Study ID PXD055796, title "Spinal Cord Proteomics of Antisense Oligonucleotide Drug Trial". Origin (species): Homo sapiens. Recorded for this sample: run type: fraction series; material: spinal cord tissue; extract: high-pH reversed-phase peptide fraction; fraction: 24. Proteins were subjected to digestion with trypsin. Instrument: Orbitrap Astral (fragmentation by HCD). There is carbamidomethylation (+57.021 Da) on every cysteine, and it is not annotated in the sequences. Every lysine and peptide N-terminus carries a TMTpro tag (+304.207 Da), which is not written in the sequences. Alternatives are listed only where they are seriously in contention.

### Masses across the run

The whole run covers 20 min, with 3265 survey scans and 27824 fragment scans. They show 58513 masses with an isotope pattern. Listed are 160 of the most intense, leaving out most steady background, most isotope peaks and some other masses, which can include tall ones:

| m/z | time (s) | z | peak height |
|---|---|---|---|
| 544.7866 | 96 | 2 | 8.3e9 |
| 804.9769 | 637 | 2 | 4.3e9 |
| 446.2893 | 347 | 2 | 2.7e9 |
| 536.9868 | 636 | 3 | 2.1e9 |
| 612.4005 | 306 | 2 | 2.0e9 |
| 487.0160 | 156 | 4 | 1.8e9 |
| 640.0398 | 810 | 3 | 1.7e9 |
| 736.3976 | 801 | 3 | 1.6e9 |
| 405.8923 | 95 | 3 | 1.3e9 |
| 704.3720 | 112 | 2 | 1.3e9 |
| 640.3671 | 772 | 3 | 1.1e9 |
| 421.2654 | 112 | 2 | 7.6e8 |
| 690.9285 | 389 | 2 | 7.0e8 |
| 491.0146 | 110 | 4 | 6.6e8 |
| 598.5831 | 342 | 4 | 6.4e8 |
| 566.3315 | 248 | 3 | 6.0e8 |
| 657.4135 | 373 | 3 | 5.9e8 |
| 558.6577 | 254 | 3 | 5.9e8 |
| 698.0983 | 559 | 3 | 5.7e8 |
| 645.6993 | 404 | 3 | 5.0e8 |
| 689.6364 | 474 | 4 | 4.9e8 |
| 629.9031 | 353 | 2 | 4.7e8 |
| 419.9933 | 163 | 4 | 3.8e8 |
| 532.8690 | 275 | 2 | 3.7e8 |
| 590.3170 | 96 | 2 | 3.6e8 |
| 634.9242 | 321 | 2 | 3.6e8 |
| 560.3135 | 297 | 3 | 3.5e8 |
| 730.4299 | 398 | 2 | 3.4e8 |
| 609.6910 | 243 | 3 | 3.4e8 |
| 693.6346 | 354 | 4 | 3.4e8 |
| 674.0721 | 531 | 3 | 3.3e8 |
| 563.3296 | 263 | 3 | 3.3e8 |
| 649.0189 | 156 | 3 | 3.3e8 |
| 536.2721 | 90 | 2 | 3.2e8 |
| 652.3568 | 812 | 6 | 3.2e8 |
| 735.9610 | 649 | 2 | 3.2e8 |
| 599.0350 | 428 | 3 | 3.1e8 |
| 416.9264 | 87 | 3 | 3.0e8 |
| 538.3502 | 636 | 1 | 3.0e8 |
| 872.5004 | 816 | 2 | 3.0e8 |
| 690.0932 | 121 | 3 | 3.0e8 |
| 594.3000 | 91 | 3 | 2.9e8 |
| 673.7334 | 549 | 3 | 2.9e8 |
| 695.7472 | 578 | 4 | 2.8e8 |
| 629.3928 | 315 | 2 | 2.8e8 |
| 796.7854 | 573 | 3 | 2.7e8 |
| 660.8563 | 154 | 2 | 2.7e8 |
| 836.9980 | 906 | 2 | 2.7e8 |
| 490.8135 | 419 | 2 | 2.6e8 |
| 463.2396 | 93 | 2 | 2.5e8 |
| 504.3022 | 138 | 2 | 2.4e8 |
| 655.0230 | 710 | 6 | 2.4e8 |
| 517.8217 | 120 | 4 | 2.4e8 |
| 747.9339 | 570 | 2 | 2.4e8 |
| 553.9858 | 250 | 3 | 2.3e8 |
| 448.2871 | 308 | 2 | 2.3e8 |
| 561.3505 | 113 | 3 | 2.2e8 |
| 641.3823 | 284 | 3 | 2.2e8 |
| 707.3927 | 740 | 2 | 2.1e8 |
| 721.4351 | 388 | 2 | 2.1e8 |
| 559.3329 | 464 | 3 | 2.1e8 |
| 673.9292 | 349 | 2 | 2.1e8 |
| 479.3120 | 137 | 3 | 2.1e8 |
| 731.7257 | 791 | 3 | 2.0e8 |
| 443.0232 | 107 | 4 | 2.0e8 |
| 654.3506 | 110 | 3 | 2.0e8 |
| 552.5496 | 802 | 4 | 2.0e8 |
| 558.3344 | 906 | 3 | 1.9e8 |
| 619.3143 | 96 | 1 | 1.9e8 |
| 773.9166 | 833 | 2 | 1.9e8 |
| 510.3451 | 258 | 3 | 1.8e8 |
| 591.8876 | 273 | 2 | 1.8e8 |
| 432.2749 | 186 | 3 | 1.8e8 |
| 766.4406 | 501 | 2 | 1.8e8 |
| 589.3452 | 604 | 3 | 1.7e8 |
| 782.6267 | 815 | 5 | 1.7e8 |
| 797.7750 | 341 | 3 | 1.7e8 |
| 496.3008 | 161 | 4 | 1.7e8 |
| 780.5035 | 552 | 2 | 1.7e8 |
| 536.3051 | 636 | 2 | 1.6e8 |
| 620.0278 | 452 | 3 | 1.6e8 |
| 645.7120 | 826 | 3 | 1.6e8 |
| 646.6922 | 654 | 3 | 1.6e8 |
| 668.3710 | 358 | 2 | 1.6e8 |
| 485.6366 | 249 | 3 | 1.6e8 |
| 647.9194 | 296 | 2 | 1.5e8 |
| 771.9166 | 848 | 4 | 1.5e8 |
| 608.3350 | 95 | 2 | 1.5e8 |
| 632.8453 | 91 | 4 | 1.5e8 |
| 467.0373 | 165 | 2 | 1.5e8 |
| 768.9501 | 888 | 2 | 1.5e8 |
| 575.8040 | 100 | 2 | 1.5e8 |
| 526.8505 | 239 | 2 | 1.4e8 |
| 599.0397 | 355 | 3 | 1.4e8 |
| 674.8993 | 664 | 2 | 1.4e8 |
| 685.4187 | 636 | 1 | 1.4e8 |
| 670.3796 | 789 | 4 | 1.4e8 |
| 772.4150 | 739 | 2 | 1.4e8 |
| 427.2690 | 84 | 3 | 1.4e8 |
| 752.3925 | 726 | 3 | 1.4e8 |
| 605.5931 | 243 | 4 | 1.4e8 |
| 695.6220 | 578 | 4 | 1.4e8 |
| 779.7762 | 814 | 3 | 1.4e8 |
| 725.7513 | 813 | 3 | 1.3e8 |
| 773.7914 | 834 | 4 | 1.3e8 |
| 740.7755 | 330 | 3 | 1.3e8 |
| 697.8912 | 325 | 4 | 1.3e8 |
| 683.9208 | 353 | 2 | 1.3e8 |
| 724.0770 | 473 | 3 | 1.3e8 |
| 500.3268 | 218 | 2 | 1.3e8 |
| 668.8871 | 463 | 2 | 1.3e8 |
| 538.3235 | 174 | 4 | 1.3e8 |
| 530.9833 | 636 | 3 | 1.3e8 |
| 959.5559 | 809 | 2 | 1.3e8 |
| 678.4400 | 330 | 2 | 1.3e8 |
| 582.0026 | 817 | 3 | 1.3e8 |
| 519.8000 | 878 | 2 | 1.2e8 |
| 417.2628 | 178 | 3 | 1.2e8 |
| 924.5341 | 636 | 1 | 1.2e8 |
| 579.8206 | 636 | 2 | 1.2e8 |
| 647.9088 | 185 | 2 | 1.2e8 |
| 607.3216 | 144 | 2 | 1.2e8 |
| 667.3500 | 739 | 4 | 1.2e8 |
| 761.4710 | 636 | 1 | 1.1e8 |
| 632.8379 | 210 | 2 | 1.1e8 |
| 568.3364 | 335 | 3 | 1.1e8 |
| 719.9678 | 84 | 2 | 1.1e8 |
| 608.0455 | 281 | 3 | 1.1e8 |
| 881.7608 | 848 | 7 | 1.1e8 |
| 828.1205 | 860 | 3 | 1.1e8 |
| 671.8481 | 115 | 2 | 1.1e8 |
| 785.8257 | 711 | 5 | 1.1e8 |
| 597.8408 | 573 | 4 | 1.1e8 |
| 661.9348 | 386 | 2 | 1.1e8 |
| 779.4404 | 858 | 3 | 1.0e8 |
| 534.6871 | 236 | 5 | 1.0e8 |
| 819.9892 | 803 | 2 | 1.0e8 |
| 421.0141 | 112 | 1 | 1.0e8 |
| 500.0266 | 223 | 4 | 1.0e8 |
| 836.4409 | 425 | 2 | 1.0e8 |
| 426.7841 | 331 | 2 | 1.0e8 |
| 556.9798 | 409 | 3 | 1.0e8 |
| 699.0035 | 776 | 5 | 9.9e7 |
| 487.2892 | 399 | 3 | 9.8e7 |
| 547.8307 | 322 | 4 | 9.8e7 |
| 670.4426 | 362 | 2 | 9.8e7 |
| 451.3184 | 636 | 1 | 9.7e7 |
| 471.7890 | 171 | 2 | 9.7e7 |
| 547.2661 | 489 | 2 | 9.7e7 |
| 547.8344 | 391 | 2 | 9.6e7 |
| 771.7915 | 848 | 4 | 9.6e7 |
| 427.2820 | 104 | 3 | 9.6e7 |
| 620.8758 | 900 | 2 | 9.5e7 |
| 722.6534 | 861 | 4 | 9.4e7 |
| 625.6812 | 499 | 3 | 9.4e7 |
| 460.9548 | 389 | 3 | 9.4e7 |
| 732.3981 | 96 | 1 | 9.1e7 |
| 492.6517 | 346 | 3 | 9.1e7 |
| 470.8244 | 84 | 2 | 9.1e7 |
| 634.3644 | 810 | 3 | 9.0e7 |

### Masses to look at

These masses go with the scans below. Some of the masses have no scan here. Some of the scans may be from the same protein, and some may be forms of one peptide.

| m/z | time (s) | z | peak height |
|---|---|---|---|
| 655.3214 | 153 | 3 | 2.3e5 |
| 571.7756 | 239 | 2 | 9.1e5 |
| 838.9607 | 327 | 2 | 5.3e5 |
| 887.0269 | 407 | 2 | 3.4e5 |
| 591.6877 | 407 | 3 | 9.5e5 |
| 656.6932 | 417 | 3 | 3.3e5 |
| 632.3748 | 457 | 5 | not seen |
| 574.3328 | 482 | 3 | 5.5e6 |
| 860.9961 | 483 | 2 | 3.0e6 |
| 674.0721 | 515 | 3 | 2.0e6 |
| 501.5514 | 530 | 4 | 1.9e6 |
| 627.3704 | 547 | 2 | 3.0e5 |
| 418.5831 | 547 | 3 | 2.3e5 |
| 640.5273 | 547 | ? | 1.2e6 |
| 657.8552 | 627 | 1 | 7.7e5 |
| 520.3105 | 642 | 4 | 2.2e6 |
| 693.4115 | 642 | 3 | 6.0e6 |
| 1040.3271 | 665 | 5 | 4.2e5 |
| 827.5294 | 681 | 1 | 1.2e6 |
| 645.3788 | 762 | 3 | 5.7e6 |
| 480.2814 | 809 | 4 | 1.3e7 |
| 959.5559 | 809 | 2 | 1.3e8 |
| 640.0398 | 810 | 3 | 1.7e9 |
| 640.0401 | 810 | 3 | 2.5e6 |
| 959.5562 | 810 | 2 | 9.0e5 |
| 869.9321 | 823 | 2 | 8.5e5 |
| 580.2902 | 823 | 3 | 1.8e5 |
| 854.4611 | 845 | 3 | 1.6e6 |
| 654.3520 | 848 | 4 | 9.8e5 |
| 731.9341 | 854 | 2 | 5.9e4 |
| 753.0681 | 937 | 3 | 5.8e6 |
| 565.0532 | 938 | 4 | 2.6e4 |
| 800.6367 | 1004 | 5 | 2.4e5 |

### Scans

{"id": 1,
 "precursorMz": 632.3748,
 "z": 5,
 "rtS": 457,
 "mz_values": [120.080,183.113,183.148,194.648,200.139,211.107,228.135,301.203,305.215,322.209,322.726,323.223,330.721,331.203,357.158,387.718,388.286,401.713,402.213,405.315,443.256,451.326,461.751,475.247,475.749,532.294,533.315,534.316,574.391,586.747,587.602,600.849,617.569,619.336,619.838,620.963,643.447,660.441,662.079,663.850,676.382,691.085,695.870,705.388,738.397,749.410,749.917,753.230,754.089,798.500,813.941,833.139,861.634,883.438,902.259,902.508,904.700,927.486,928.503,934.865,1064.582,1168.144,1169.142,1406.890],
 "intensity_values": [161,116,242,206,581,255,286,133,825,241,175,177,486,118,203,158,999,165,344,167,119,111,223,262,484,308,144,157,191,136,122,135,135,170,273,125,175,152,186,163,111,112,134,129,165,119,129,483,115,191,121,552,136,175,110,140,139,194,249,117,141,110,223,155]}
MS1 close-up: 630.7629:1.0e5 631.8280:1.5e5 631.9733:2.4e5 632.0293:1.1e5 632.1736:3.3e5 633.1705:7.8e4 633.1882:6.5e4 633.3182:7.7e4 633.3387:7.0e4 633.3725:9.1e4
Marked peaks: none
ID: unidentified

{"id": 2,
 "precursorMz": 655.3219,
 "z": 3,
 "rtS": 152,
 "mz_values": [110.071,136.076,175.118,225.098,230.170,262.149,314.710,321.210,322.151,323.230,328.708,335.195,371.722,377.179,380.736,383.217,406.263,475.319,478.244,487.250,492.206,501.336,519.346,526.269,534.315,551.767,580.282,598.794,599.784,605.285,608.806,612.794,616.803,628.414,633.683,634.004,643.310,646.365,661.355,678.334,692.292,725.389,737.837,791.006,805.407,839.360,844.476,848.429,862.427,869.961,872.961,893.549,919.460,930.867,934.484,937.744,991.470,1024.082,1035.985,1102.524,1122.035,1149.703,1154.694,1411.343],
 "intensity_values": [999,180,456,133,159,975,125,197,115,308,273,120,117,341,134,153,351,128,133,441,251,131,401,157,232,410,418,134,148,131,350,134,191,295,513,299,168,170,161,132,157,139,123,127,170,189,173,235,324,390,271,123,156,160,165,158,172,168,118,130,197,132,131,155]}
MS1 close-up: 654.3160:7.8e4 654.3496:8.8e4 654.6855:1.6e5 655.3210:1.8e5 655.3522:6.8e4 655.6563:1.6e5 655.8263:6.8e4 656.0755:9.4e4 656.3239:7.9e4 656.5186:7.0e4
Marked peaks: y1 at 175.118 | y2 at 262.149 | y3 at 377.179 | y4 at 492.206 | y5 at 605.285 | y7 at 805.407 | y8 at 862.427 | y9 at 991.470 | b1 at 406.263 | b2 at 519.346 | b3^2 at 328.708 | b6^2 at 487.250 | b7 at 1102.524 | b7^2 at 551.767 | b8^2 at 580.282 | b2-H2O at 501.336 | b6-H2O^2 at 478.244 | a3 at 628.414 | internal HS at 225.098 | imm(H) at 110.071
ID: TLHSDDEGTVLDDSR
Reliability: 99%

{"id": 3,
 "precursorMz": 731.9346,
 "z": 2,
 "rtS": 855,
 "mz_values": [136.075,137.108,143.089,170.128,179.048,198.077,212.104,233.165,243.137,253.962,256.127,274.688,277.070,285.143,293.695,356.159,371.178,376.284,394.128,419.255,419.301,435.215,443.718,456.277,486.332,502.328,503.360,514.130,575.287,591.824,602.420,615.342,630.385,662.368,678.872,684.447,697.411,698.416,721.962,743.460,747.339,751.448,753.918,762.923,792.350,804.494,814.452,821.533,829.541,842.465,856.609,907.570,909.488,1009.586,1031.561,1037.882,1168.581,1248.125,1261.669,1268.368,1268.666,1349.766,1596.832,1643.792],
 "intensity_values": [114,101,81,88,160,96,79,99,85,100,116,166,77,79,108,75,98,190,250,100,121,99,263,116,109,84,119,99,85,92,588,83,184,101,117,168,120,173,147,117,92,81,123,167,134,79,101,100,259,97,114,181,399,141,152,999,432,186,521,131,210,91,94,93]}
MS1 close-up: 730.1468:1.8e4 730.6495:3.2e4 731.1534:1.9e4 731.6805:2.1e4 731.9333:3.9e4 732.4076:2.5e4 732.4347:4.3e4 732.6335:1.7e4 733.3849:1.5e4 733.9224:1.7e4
Marked peaks: none
ID: unassigned

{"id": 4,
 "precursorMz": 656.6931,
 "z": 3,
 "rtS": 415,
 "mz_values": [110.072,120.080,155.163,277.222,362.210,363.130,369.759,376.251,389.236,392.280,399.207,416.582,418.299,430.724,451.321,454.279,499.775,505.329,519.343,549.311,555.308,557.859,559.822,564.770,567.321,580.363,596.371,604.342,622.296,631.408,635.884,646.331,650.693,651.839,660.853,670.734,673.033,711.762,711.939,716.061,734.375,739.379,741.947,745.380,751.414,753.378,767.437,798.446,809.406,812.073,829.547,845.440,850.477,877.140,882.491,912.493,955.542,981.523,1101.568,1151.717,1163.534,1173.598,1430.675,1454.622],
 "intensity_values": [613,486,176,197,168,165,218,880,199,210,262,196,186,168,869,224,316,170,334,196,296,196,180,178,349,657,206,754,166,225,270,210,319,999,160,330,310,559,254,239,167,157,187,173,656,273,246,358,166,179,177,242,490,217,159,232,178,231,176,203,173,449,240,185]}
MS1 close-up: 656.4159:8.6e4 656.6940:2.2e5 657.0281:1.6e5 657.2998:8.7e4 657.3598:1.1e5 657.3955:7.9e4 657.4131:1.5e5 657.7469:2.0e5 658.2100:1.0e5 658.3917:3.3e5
Marked peaks: y1 at 451.321 | y2 at 580.363 | b1 at 376.251 | b3 at 604.342 | b4 at 751.414 | b5 at 850.477 | b6 at 981.523 | y7-NH3 at 1101.568 | y10-H2O^2 at 739.379 | precursor-H2O^3 at 650.693 | imm(H) at 110.072 | imm(F) at 120.080
ID: APMFVMGVNHEK
Reliability: 99%

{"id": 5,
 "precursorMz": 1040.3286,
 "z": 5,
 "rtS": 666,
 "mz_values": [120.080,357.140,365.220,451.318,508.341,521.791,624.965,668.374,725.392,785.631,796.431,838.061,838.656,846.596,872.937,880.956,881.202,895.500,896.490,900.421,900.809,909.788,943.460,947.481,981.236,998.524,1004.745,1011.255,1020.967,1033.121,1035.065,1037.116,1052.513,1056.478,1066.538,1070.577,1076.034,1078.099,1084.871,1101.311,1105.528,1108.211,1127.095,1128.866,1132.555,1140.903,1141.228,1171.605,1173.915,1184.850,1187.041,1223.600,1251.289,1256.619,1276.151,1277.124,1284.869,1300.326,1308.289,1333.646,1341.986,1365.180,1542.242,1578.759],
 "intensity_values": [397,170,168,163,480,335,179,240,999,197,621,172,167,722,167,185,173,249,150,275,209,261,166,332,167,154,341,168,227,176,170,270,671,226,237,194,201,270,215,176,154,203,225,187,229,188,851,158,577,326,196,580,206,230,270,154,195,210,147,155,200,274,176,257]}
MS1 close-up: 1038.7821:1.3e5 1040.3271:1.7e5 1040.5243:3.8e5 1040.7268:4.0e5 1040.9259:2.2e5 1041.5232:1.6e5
Marked peaks: y1 at 451.318 | y2 at 508.341 | y3 at 668.374 | y4 at 725.392 | y5 at 796.431 | y6 at 895.500 | y7^2 at 521.791 | b13^2 at 900.421 | b23^3 at 1052.513 | b24^3 at 1084.871 | b26^3 at 1140.903 | b27^3 at 1173.915 | b29^3 at 1256.619 | internal PPAV at 365.220 | imm(F) at 120.080
ID: CLATPCHTSGHICYFVSKPGGSEPPAVFTGDTLFVAGCGK picked at isotope +2
Reliability: 90%

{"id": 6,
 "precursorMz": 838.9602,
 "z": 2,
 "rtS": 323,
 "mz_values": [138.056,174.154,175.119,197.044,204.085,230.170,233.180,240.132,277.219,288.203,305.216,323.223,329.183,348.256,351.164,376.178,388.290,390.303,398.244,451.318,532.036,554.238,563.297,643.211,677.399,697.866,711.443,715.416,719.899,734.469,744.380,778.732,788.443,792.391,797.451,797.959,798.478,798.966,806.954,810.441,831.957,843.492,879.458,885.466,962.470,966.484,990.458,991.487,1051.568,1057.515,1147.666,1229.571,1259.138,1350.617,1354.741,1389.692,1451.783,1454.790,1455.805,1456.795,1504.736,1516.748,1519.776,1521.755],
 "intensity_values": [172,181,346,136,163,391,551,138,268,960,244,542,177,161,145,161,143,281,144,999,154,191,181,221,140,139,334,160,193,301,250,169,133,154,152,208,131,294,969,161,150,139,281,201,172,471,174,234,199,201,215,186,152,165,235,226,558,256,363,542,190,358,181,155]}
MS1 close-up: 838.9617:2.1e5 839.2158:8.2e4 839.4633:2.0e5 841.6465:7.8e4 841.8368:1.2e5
Marked peaks: none
ID: no peptide assigned

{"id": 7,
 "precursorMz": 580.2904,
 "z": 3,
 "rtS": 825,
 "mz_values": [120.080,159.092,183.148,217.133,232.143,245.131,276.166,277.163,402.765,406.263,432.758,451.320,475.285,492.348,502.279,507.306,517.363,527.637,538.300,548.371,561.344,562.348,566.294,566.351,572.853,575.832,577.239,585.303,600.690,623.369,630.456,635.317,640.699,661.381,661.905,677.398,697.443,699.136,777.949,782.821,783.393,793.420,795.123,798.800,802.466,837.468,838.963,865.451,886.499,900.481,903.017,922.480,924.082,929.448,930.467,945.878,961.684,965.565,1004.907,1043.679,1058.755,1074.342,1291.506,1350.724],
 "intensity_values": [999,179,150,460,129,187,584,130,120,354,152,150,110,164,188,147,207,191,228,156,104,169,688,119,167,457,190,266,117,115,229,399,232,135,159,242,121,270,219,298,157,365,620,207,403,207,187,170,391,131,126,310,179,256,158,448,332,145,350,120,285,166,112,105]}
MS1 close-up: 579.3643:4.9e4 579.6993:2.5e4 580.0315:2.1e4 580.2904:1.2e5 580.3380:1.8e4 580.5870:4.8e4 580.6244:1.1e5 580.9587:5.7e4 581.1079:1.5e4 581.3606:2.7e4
Marked peaks: y2 at 276.166 | y5 at 635.317 | y7 at 929.448 | b1 at 406.263 | b2 at 566.294 | a2 at 538.300 | imm(F) at 120.080
ID: TCPFFFPFDTR
Reliability: 98%

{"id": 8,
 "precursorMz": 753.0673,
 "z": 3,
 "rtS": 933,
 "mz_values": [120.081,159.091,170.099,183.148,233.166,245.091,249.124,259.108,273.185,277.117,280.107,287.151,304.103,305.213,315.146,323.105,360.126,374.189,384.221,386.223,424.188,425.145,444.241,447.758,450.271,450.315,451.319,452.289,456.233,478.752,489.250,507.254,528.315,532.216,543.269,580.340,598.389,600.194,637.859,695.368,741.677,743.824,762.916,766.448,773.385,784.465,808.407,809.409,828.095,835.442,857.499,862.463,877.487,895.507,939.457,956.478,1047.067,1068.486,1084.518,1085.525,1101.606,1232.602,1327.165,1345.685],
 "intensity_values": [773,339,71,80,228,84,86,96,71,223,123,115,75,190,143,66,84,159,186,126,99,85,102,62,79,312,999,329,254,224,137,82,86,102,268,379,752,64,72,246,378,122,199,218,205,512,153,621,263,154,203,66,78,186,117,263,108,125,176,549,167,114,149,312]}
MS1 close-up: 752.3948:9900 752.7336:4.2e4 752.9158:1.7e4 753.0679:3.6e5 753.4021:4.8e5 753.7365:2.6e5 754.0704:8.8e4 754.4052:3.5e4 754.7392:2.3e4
Marked peaks: y1 at 451.319 | y2 at 598.389 | y3 at 784.465 | b1 at 452.289 | b2 at 580.340 | b3 at 695.368 | b4 at 809.409 | b5 at 956.478 | b6 at 1085.525 | b7 at 1232.602 | b8 at 1345.685 | y3-NH3^2 at 384.221 | y4-NH3 at 895.507 | b5-NH3 at 939.457 | b6-NH3 at 1068.486 | internal FE-CO at 249.124 | internal FE-H2O at 259.108 | internal FE at 277.117 | internal QW-CO at 287.151 | internal QW at 315.146 | internal FEF at 424.188 | imm(F) at 120.081 | imm(W) at 159.091 | intact tag at 305.213
ID: FQDNFEFIQWFK
Reliability: 99%

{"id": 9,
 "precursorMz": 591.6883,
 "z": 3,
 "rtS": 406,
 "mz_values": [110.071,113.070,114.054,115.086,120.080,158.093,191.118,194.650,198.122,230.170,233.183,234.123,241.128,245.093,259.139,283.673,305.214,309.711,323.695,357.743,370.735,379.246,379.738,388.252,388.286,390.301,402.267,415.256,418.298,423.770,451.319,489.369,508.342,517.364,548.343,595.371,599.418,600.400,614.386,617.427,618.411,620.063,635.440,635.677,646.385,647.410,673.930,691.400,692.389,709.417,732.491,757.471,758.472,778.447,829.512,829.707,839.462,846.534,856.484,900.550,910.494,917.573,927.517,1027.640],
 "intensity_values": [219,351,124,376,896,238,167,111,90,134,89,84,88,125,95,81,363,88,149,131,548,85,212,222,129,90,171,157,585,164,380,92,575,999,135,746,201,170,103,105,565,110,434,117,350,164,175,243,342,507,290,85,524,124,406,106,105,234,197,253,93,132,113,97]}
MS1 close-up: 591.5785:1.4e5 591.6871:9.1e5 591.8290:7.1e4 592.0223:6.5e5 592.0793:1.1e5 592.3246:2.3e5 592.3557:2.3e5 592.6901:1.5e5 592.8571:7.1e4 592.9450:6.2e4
Marked peaks: y1 at 451.319 | y2 at 508.342 | y3 at 595.371 | y4 at 709.417 | y5 at 856.484 | y6 at 927.517 | b1 at 418.298 | b2 at 517.364 | b3 at 618.411 | b4^2 at 388.252 | b5 at 846.534 | b5^2 at 423.770 | b6 at 917.573 | y4-H2O at 691.400 | y4-NH3 at 692.389 | y5-NH3 at 839.462 | y6-NH3 at 910.494 | b3-H2O at 600.400 | b4-NH3 at 758.472 | b4-H2O^2 at 379.246 | b4-NH3^2 at 379.738 | b5-NH3 at 829.512 | b5-NH3^2 at 415.256 | b6-NH3 at 900.550 | a1 at 390.301 | a2 at 489.369 | internal TR[Deamidated]-H2O at 241.128 | internal TR[Deamidated] at 259.139 | imm(F) at 120.080 | intact tag at 305.214
ID: LVTR[Deamidated]AAFNSGK
Reliability: 90%

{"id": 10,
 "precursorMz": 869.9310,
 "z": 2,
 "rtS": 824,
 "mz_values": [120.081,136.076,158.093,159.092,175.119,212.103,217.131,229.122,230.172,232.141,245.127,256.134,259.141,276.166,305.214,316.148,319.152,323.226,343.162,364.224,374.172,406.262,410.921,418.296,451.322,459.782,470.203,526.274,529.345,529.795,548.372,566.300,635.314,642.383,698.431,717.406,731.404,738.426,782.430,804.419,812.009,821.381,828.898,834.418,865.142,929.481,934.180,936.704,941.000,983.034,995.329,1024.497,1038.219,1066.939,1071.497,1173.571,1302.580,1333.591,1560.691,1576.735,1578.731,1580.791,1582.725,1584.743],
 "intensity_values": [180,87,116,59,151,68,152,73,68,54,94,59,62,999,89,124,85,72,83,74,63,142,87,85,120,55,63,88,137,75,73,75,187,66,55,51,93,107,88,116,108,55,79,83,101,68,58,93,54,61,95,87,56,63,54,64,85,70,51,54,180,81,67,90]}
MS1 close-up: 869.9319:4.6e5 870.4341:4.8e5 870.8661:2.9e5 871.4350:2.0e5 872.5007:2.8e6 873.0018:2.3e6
The same neutral mass as scan 7, in a different charge state and at about the same time. The peaks in common include scan 7's b1, y2 and y5.
Marked peaks: y1 at 175.119 | y2 at 276.166 | y5 at 635.314 | y9 at 1173.571 | y10 at 1333.591 | b1 at 406.262 | y1-NH3 at 158.093 | y2-NH3 at 259.141 | imm(F) at 120.081 | intact tag at 305.214
ID: TCPFFFPFDTR
Reliability: 99%

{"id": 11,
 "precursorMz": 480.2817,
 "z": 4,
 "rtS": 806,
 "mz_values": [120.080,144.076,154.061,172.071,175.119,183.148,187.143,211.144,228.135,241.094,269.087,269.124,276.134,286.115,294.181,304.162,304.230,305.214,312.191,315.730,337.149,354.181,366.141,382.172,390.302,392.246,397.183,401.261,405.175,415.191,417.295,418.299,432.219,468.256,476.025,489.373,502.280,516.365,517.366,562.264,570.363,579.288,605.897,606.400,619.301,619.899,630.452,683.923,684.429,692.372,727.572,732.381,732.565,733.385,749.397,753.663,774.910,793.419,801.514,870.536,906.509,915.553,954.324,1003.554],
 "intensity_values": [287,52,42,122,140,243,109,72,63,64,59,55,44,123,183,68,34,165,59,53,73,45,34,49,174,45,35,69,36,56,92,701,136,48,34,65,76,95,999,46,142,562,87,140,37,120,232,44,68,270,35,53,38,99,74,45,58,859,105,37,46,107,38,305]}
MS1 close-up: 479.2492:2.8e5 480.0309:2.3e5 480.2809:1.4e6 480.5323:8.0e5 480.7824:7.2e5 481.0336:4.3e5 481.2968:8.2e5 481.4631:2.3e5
Marked peaks: y1 at 175.119 | y2 at 304.162 | y3 at 432.219 | y4 at 579.288 | y5 at 692.372 | y6 at 793.419 | y7 at 906.509 | y8 at 1003.554 | y8^2 at 502.280 | b1 at 418.299 | b2 at 517.366 | b3 at 630.452 | b5 at 801.514 | b6 at 915.553 | y3-NH3 at 415.191 | y4-NH3 at 562.264 | a1 at 390.302 | a2 at 489.373 | precursor-NH3^4 at 476.025 | internal NG-CO at 144.076 | internal NG at 172.071 | internal PI-CO at 183.148 | internal PI at 211.144 | internal IN at 228.135 | internal GNP at 269.124 | internal FQ at 276.134 | internal NGN at 286.115 | internal PIT-H2O at 294.181 | internal PIT at 312.191 | internal FQE at 405.175 | imm(F) at 120.080 | intact tag at 305.214
ID: LVINGNPITIFQER
Reliability: 99%

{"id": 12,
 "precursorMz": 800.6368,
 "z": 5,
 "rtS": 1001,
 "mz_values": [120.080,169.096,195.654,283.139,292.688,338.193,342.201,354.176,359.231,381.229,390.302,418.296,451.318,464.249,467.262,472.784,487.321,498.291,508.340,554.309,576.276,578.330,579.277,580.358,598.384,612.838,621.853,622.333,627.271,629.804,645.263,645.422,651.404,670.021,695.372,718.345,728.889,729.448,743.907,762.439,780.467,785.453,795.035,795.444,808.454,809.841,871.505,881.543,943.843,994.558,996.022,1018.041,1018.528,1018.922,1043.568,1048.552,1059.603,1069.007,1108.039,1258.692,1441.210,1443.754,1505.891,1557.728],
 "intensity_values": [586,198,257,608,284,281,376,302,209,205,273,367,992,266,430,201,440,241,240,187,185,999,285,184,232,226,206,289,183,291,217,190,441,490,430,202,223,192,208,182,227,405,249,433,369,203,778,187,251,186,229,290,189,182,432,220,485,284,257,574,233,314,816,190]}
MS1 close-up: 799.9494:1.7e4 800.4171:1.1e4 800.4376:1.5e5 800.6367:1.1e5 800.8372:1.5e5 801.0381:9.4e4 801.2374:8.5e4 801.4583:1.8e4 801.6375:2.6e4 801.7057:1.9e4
Marked peaks: y1 at 451.318 | y2 at 580.358 | y3 at 651.404 | y10^2 at 728.889 | y16^2 at 1018.041 | b1 at 418.296 | b2 at 578.330 | b5 at 871.505 | y4-NH3 at 762.439 | y4-H2O^2 at 381.229 | y7-H2O^2 at 554.309 | a1 at 390.302 | internal PGQ at 283.139 | internal LLD at 342.201 | internal PGQA at 354.176 | internal PPAPT at 464.249 | internal PGQAL at 467.262 | internal PPAPTD at 579.277 | imm(F) at 120.080
ID: LCPPVPGQALLDLVVSPPAPTDPSFAQFQAEK picked at isotope +1
Reliability: 90%

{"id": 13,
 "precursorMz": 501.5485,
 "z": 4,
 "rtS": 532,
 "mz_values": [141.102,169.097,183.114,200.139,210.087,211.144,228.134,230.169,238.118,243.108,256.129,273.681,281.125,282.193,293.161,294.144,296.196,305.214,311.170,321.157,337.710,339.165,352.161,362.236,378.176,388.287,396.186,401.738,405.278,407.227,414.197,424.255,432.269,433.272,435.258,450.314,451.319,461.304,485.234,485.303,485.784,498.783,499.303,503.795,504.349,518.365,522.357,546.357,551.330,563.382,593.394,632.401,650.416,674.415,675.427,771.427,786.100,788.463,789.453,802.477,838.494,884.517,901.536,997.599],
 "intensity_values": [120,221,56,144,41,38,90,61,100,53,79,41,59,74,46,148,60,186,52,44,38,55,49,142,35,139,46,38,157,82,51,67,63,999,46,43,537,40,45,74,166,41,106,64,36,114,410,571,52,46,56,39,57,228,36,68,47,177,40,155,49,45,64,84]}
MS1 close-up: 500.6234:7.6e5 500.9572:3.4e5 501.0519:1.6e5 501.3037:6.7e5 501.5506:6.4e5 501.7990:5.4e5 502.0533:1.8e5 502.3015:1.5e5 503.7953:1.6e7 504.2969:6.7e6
Marked peaks: none
ID: unassigned

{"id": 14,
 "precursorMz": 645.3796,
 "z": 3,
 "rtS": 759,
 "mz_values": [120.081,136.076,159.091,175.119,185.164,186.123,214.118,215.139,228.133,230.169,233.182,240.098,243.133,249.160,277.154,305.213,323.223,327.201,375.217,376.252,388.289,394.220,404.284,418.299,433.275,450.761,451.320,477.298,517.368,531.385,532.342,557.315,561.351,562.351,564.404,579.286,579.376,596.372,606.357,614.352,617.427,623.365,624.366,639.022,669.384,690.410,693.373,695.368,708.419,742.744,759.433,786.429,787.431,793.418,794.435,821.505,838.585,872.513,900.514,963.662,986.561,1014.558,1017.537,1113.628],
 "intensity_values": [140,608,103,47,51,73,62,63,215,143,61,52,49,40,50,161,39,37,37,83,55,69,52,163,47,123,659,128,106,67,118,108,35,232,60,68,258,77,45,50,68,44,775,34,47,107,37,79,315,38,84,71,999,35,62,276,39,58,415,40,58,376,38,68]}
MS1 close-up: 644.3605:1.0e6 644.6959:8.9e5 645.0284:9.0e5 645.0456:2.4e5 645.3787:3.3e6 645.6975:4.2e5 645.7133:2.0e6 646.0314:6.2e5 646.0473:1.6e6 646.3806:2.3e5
Marked peaks: y1 at 451.320 | y2 at 579.376 | y3 at 708.419 | y4 at 821.505 | b1 at 376.252 | b2 at 477.298 | b3 at 624.366 | b4 at 787.431 | b5 at 900.514 | b6 at 1014.558 | b7 at 1113.628 | y2-NH3 at 562.351 | y3-H2O at 690.410 | b3-H2O at 606.357 | a3 at 596.372 | a4 at 759.433 | a6 at 986.561 | internal NV-CO at 186.123 | internal NV at 214.118 | internal LE-CO at 215.139 | internal LN at 228.133 | internal LE at 243.133 | internal YL-CO at 249.160 | internal YL at 277.154 | internal LNV at 327.201 | imm(F) at 120.081 | imm(Y) at 136.076 | intact tag at 305.213
ID: ATFYLNVLEQK
Reliability: 99%

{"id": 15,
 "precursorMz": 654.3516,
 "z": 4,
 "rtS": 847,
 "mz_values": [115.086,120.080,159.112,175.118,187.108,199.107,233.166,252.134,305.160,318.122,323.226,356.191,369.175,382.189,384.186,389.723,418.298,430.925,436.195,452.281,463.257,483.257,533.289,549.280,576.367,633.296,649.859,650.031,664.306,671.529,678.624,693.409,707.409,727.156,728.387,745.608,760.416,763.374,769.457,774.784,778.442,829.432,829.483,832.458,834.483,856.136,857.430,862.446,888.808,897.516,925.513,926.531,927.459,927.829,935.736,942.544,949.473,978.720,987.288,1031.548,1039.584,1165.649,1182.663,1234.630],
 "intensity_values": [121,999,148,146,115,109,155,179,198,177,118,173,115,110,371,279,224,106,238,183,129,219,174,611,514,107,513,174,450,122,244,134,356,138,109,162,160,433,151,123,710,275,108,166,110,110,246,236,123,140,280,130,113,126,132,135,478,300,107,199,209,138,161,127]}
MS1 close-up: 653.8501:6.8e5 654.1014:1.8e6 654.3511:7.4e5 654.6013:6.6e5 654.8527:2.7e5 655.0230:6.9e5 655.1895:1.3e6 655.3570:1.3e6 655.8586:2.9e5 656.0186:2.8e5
Marked peaks: y1 at 175.118 | y3 at 436.195 | y4 at 549.280 | y5 at 664.306 | y6 at 763.374 | y6^2 at 382.189 | y7 at 862.446 | y8 at 949.473 | b1 at 418.298 | b3 at 576.367 | b4 at 707.409 | b5 at 778.442 | b6 at 925.513 | b13^2 at 832.458 | y2-NH3 at 318.122 | a6 at 897.516 | internal VS-CO at 159.112 | internal VS at 187.108 | internal PT at 199.107 | imm(F) at 120.080
ID: LTGMAFRVPTAN[Deamidated]VSVVDLTCR picked at isotope +2
Reliability: 90%

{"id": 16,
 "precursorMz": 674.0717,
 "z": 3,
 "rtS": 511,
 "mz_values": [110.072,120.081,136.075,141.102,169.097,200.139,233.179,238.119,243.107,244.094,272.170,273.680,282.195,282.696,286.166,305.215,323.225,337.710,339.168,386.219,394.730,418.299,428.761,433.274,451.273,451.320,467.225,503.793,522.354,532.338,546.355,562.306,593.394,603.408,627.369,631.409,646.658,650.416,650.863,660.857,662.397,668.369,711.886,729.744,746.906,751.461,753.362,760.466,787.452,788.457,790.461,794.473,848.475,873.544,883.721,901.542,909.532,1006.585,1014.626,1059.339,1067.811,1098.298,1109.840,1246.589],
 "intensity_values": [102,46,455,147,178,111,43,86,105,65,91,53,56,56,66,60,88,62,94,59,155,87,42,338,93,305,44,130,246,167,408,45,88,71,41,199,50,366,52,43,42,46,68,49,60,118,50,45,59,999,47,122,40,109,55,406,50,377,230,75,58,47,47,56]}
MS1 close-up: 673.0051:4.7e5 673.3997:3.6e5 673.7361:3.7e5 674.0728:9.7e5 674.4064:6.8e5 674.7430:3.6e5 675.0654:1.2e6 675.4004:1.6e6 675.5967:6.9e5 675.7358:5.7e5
Marked peaks: y1 at 451.320 | y2 at 522.354 | y3 at 593.394 | y4 at 650.416 | y5 at 751.461 | y7 at 909.532 | y8 at 1006.585 | y8^2 at 503.793 | y13^2 at 794.473 | b2 at 433.274 | b3 at 546.355 | b5 at 788.457 | b6 at 901.542 | b7 at 1014.626 | a5 at 760.466 | a6 at 873.544 | internal PA-CO at 141.102 | internal PA at 169.097 | internal QN at 243.107 | intact tag at 305.215
ID: GALQNIIPASTGAAK
Reliability: 99%

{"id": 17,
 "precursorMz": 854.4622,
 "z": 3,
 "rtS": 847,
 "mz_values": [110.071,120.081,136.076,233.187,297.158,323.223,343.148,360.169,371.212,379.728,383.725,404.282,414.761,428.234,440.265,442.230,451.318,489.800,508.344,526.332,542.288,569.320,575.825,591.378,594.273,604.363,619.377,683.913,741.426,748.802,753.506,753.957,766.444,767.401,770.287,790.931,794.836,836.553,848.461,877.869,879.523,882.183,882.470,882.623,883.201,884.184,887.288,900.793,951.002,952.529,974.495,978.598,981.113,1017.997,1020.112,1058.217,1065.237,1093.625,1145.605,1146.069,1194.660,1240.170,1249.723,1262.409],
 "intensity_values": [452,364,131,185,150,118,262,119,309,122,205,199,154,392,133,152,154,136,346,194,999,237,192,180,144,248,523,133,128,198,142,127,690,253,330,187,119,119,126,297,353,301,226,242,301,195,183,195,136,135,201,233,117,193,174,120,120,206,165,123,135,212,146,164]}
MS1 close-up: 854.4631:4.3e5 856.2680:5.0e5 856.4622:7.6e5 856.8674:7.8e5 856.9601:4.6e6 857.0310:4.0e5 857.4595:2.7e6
Marked peaks: y1 at 451.318 | y2 at 508.344 | y6 at 952.529 | b1 at 404.282 | b3 at 619.377 | b4 at 766.444 | b5 at 879.523 | b6 at 978.598 | b7 at 1093.625 | b9 at 1249.723 | a3 at 591.378 | precursor-H2O^3 at 848.461 | imm(F) at 120.081
ID: VSQFLVDGVCTVANCVGK
Reliability: 99%

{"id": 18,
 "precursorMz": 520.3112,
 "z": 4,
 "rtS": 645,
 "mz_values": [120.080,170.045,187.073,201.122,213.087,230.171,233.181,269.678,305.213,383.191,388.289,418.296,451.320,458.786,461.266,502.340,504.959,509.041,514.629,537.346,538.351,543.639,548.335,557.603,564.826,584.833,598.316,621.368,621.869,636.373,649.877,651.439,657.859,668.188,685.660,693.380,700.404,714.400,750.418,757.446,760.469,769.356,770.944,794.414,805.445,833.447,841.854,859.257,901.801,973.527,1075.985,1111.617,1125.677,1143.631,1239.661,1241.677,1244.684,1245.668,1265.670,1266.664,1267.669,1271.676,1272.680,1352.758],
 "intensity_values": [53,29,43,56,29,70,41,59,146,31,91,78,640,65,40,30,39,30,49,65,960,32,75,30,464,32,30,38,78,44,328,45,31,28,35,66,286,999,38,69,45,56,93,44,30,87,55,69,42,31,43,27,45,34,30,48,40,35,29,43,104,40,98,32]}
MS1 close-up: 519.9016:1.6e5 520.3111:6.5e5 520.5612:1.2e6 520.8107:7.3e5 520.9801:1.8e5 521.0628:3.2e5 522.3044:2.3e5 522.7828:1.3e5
Marked peaks: y1 at 451.320 | y2 at 538.351 | y2^2 at 269.678 | y3 at 651.439 | b1 at 418.296 | b4 at 760.469 | b5^2 at 458.786 | b7^2 at 564.826 | b8^2 at 621.368 | b9^2 at 649.877 | b10^2 at 714.400 | b11^2 at 770.944 | y10-H2O^2 at 700.404 | b7-NH3 at 1111.617 | b12-H2O^2 at 805.445 | internal LS at 201.122 | internal PD at 213.087 | internal PDLG at 383.191 | intact tag at 305.213
ID: LGWVRPDLGELSK
Reliability: 99%

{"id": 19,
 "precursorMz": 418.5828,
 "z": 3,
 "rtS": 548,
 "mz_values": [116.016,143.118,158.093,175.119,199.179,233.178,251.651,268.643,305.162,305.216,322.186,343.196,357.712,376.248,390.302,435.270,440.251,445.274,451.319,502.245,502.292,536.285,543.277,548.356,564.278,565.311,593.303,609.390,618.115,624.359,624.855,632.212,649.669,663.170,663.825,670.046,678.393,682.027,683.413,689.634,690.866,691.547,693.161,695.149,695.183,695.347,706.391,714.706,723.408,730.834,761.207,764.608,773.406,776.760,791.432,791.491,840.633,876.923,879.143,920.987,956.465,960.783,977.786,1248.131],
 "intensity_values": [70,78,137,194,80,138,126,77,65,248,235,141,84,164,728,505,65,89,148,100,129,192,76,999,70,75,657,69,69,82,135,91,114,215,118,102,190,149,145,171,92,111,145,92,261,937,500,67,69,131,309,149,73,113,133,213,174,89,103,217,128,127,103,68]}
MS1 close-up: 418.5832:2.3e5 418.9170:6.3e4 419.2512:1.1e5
Marked peaks: y1 at 175.119 | y2 at 322.186 | y3 at 435.270 | y4 at 548.356 | b1 at 376.248 | b2 at 536.285 | b3 at 593.303 | b4 at 706.391 | y1-NH3 at 158.093 | y2-NH3 at 305.162 | a3 at 565.311 | a4 at 678.393 | intact tag at 305.216
ID: ACGLIIFR
Reliability: 99%

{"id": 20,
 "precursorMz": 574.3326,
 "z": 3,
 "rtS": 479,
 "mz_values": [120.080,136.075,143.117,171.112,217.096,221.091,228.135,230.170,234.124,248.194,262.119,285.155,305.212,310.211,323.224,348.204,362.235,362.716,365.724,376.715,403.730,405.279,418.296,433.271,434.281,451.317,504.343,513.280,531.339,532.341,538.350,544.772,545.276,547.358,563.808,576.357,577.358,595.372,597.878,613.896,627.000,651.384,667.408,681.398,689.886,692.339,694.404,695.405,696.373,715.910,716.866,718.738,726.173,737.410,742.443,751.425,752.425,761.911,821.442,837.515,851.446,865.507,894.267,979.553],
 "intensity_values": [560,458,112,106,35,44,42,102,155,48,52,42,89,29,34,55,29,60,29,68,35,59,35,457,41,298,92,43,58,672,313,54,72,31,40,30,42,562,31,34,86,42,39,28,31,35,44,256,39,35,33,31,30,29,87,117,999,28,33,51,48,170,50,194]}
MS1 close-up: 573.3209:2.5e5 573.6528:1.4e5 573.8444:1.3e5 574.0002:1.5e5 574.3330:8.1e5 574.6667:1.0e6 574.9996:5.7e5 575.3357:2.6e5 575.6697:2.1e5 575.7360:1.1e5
Marked peaks: y1 at 451.317 | y2 at 538.350 | y3 at 595.372 | y4 at 742.443 | b1 at 433.271 | b2 at 532.341 | b3 at 695.405 | b4 at 752.425 | b5 at 865.507 | b6 at 979.553 | y3-H2O at 577.358 | y4-H2O^2 at 362.716 | a1 at 405.279 | a2 at 504.343 | a3 at 667.408 | a5 at 837.515 | internal GL-CO at 143.117 | internal GL at 171.112 | internal YG at 221.091 | internal LN at 228.135 | internal NF-CO at 234.124 | internal NF at 262.119 | internal GLN at 285.155 | imm(F) at 120.080 | imm(Y) at 136.075 | intact tag at 305.212
ID: QVYGLNFGSK
Reliability: 99%

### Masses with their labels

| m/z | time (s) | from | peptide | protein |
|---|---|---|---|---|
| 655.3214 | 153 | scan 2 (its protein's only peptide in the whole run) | TLHSDDEGTVLDDSR | AIP (rests on one peptide) |
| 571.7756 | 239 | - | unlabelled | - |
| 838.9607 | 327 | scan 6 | unlabelled | - |
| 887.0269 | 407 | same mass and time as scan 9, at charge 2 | LVTR[Deamidated]AAFNSGK | GAPDH |
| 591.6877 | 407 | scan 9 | LVTR[Deamidated]AAFNSGK | GAPDH |
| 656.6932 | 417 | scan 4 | APMFVMGVNHEK | GAPDH |
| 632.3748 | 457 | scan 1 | unlabelled | - |
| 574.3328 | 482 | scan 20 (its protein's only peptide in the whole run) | QVYGLNFGSK | ENAH (rests on one peptide) |
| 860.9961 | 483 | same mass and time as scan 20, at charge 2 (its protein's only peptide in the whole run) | QVYGLNFGSK | ENAH (rests on one peptide) |
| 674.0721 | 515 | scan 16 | GALQNIIPASTGAAK | GAPDH |
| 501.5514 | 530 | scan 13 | unlabelled | - |
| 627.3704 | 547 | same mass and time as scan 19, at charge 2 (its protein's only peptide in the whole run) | ACGLIIFR | NUDT2 (rests on one peptide) |
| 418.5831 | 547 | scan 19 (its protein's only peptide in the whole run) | ACGLIIFR | NUDT2 (rests on one peptide) |
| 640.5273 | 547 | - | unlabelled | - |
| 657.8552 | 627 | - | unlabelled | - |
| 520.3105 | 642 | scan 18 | LGWVRPDLGELSK | NDUFA8 |
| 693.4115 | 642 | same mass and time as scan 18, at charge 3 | LGWVRPDLGELSK | NDUFA8 |
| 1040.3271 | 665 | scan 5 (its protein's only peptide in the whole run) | CLATPCHTSGHICYFVSKPGGSEPPAVFTGDTLFVAGCGK picked at isotope +2 | HAGH (rests on one peptide) |
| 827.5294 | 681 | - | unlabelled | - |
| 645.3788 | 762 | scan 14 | ATFYLNVLEQK | COPG1 |
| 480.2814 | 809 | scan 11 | LVINGNPITIFQER | GAPDH |
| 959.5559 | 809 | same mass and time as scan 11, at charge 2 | LVINGNPITIFQER | GAPDH |
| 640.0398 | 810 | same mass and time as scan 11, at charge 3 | LVINGNPITIFQER | GAPDH |
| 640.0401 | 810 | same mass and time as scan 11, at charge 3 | LVINGNPITIFQER | GAPDH |
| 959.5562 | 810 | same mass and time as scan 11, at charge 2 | LVINGNPITIFQER | GAPDH |
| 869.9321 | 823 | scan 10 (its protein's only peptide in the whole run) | TCPFFFPFDTR | TRIP12 (rests on one peptide) |
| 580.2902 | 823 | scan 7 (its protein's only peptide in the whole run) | TCPFFFPFDTR | TRIP12 (rests on one peptide) |
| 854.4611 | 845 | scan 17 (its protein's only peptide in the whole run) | VSQFLVDGVCTVANCVGK | SPART (rests on one peptide) |
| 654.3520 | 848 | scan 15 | LTGMAFRVPTAN[Deamidated]VSVVDLTCR picked at isotope +2 | GAPDH |
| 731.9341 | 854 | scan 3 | unlabelled | - |
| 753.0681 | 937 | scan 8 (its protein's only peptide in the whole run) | FQDNFEFIQWFK | MAPRE3 (rests on one peptide) |
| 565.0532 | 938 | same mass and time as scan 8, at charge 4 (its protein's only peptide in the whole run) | FQDNFEFIQWFK | MAPRE3 (rests on one peptide) |
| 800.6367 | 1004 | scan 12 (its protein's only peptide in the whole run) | LCPPVPGQALLDLVVSPPAPTDPSFAQFQAEK picked at isotope +1 | GPT (rests on one peptide) |

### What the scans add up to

- Scans 4, 9, 11, 15 and 16: 5 peptides of Glyceraldehyde-3-phosphate dehydrogenase (GAPDH, P04406). These scans cover residues 17-27, 67-80, 128-139, 201-215 and 228-248 of its 335 residues.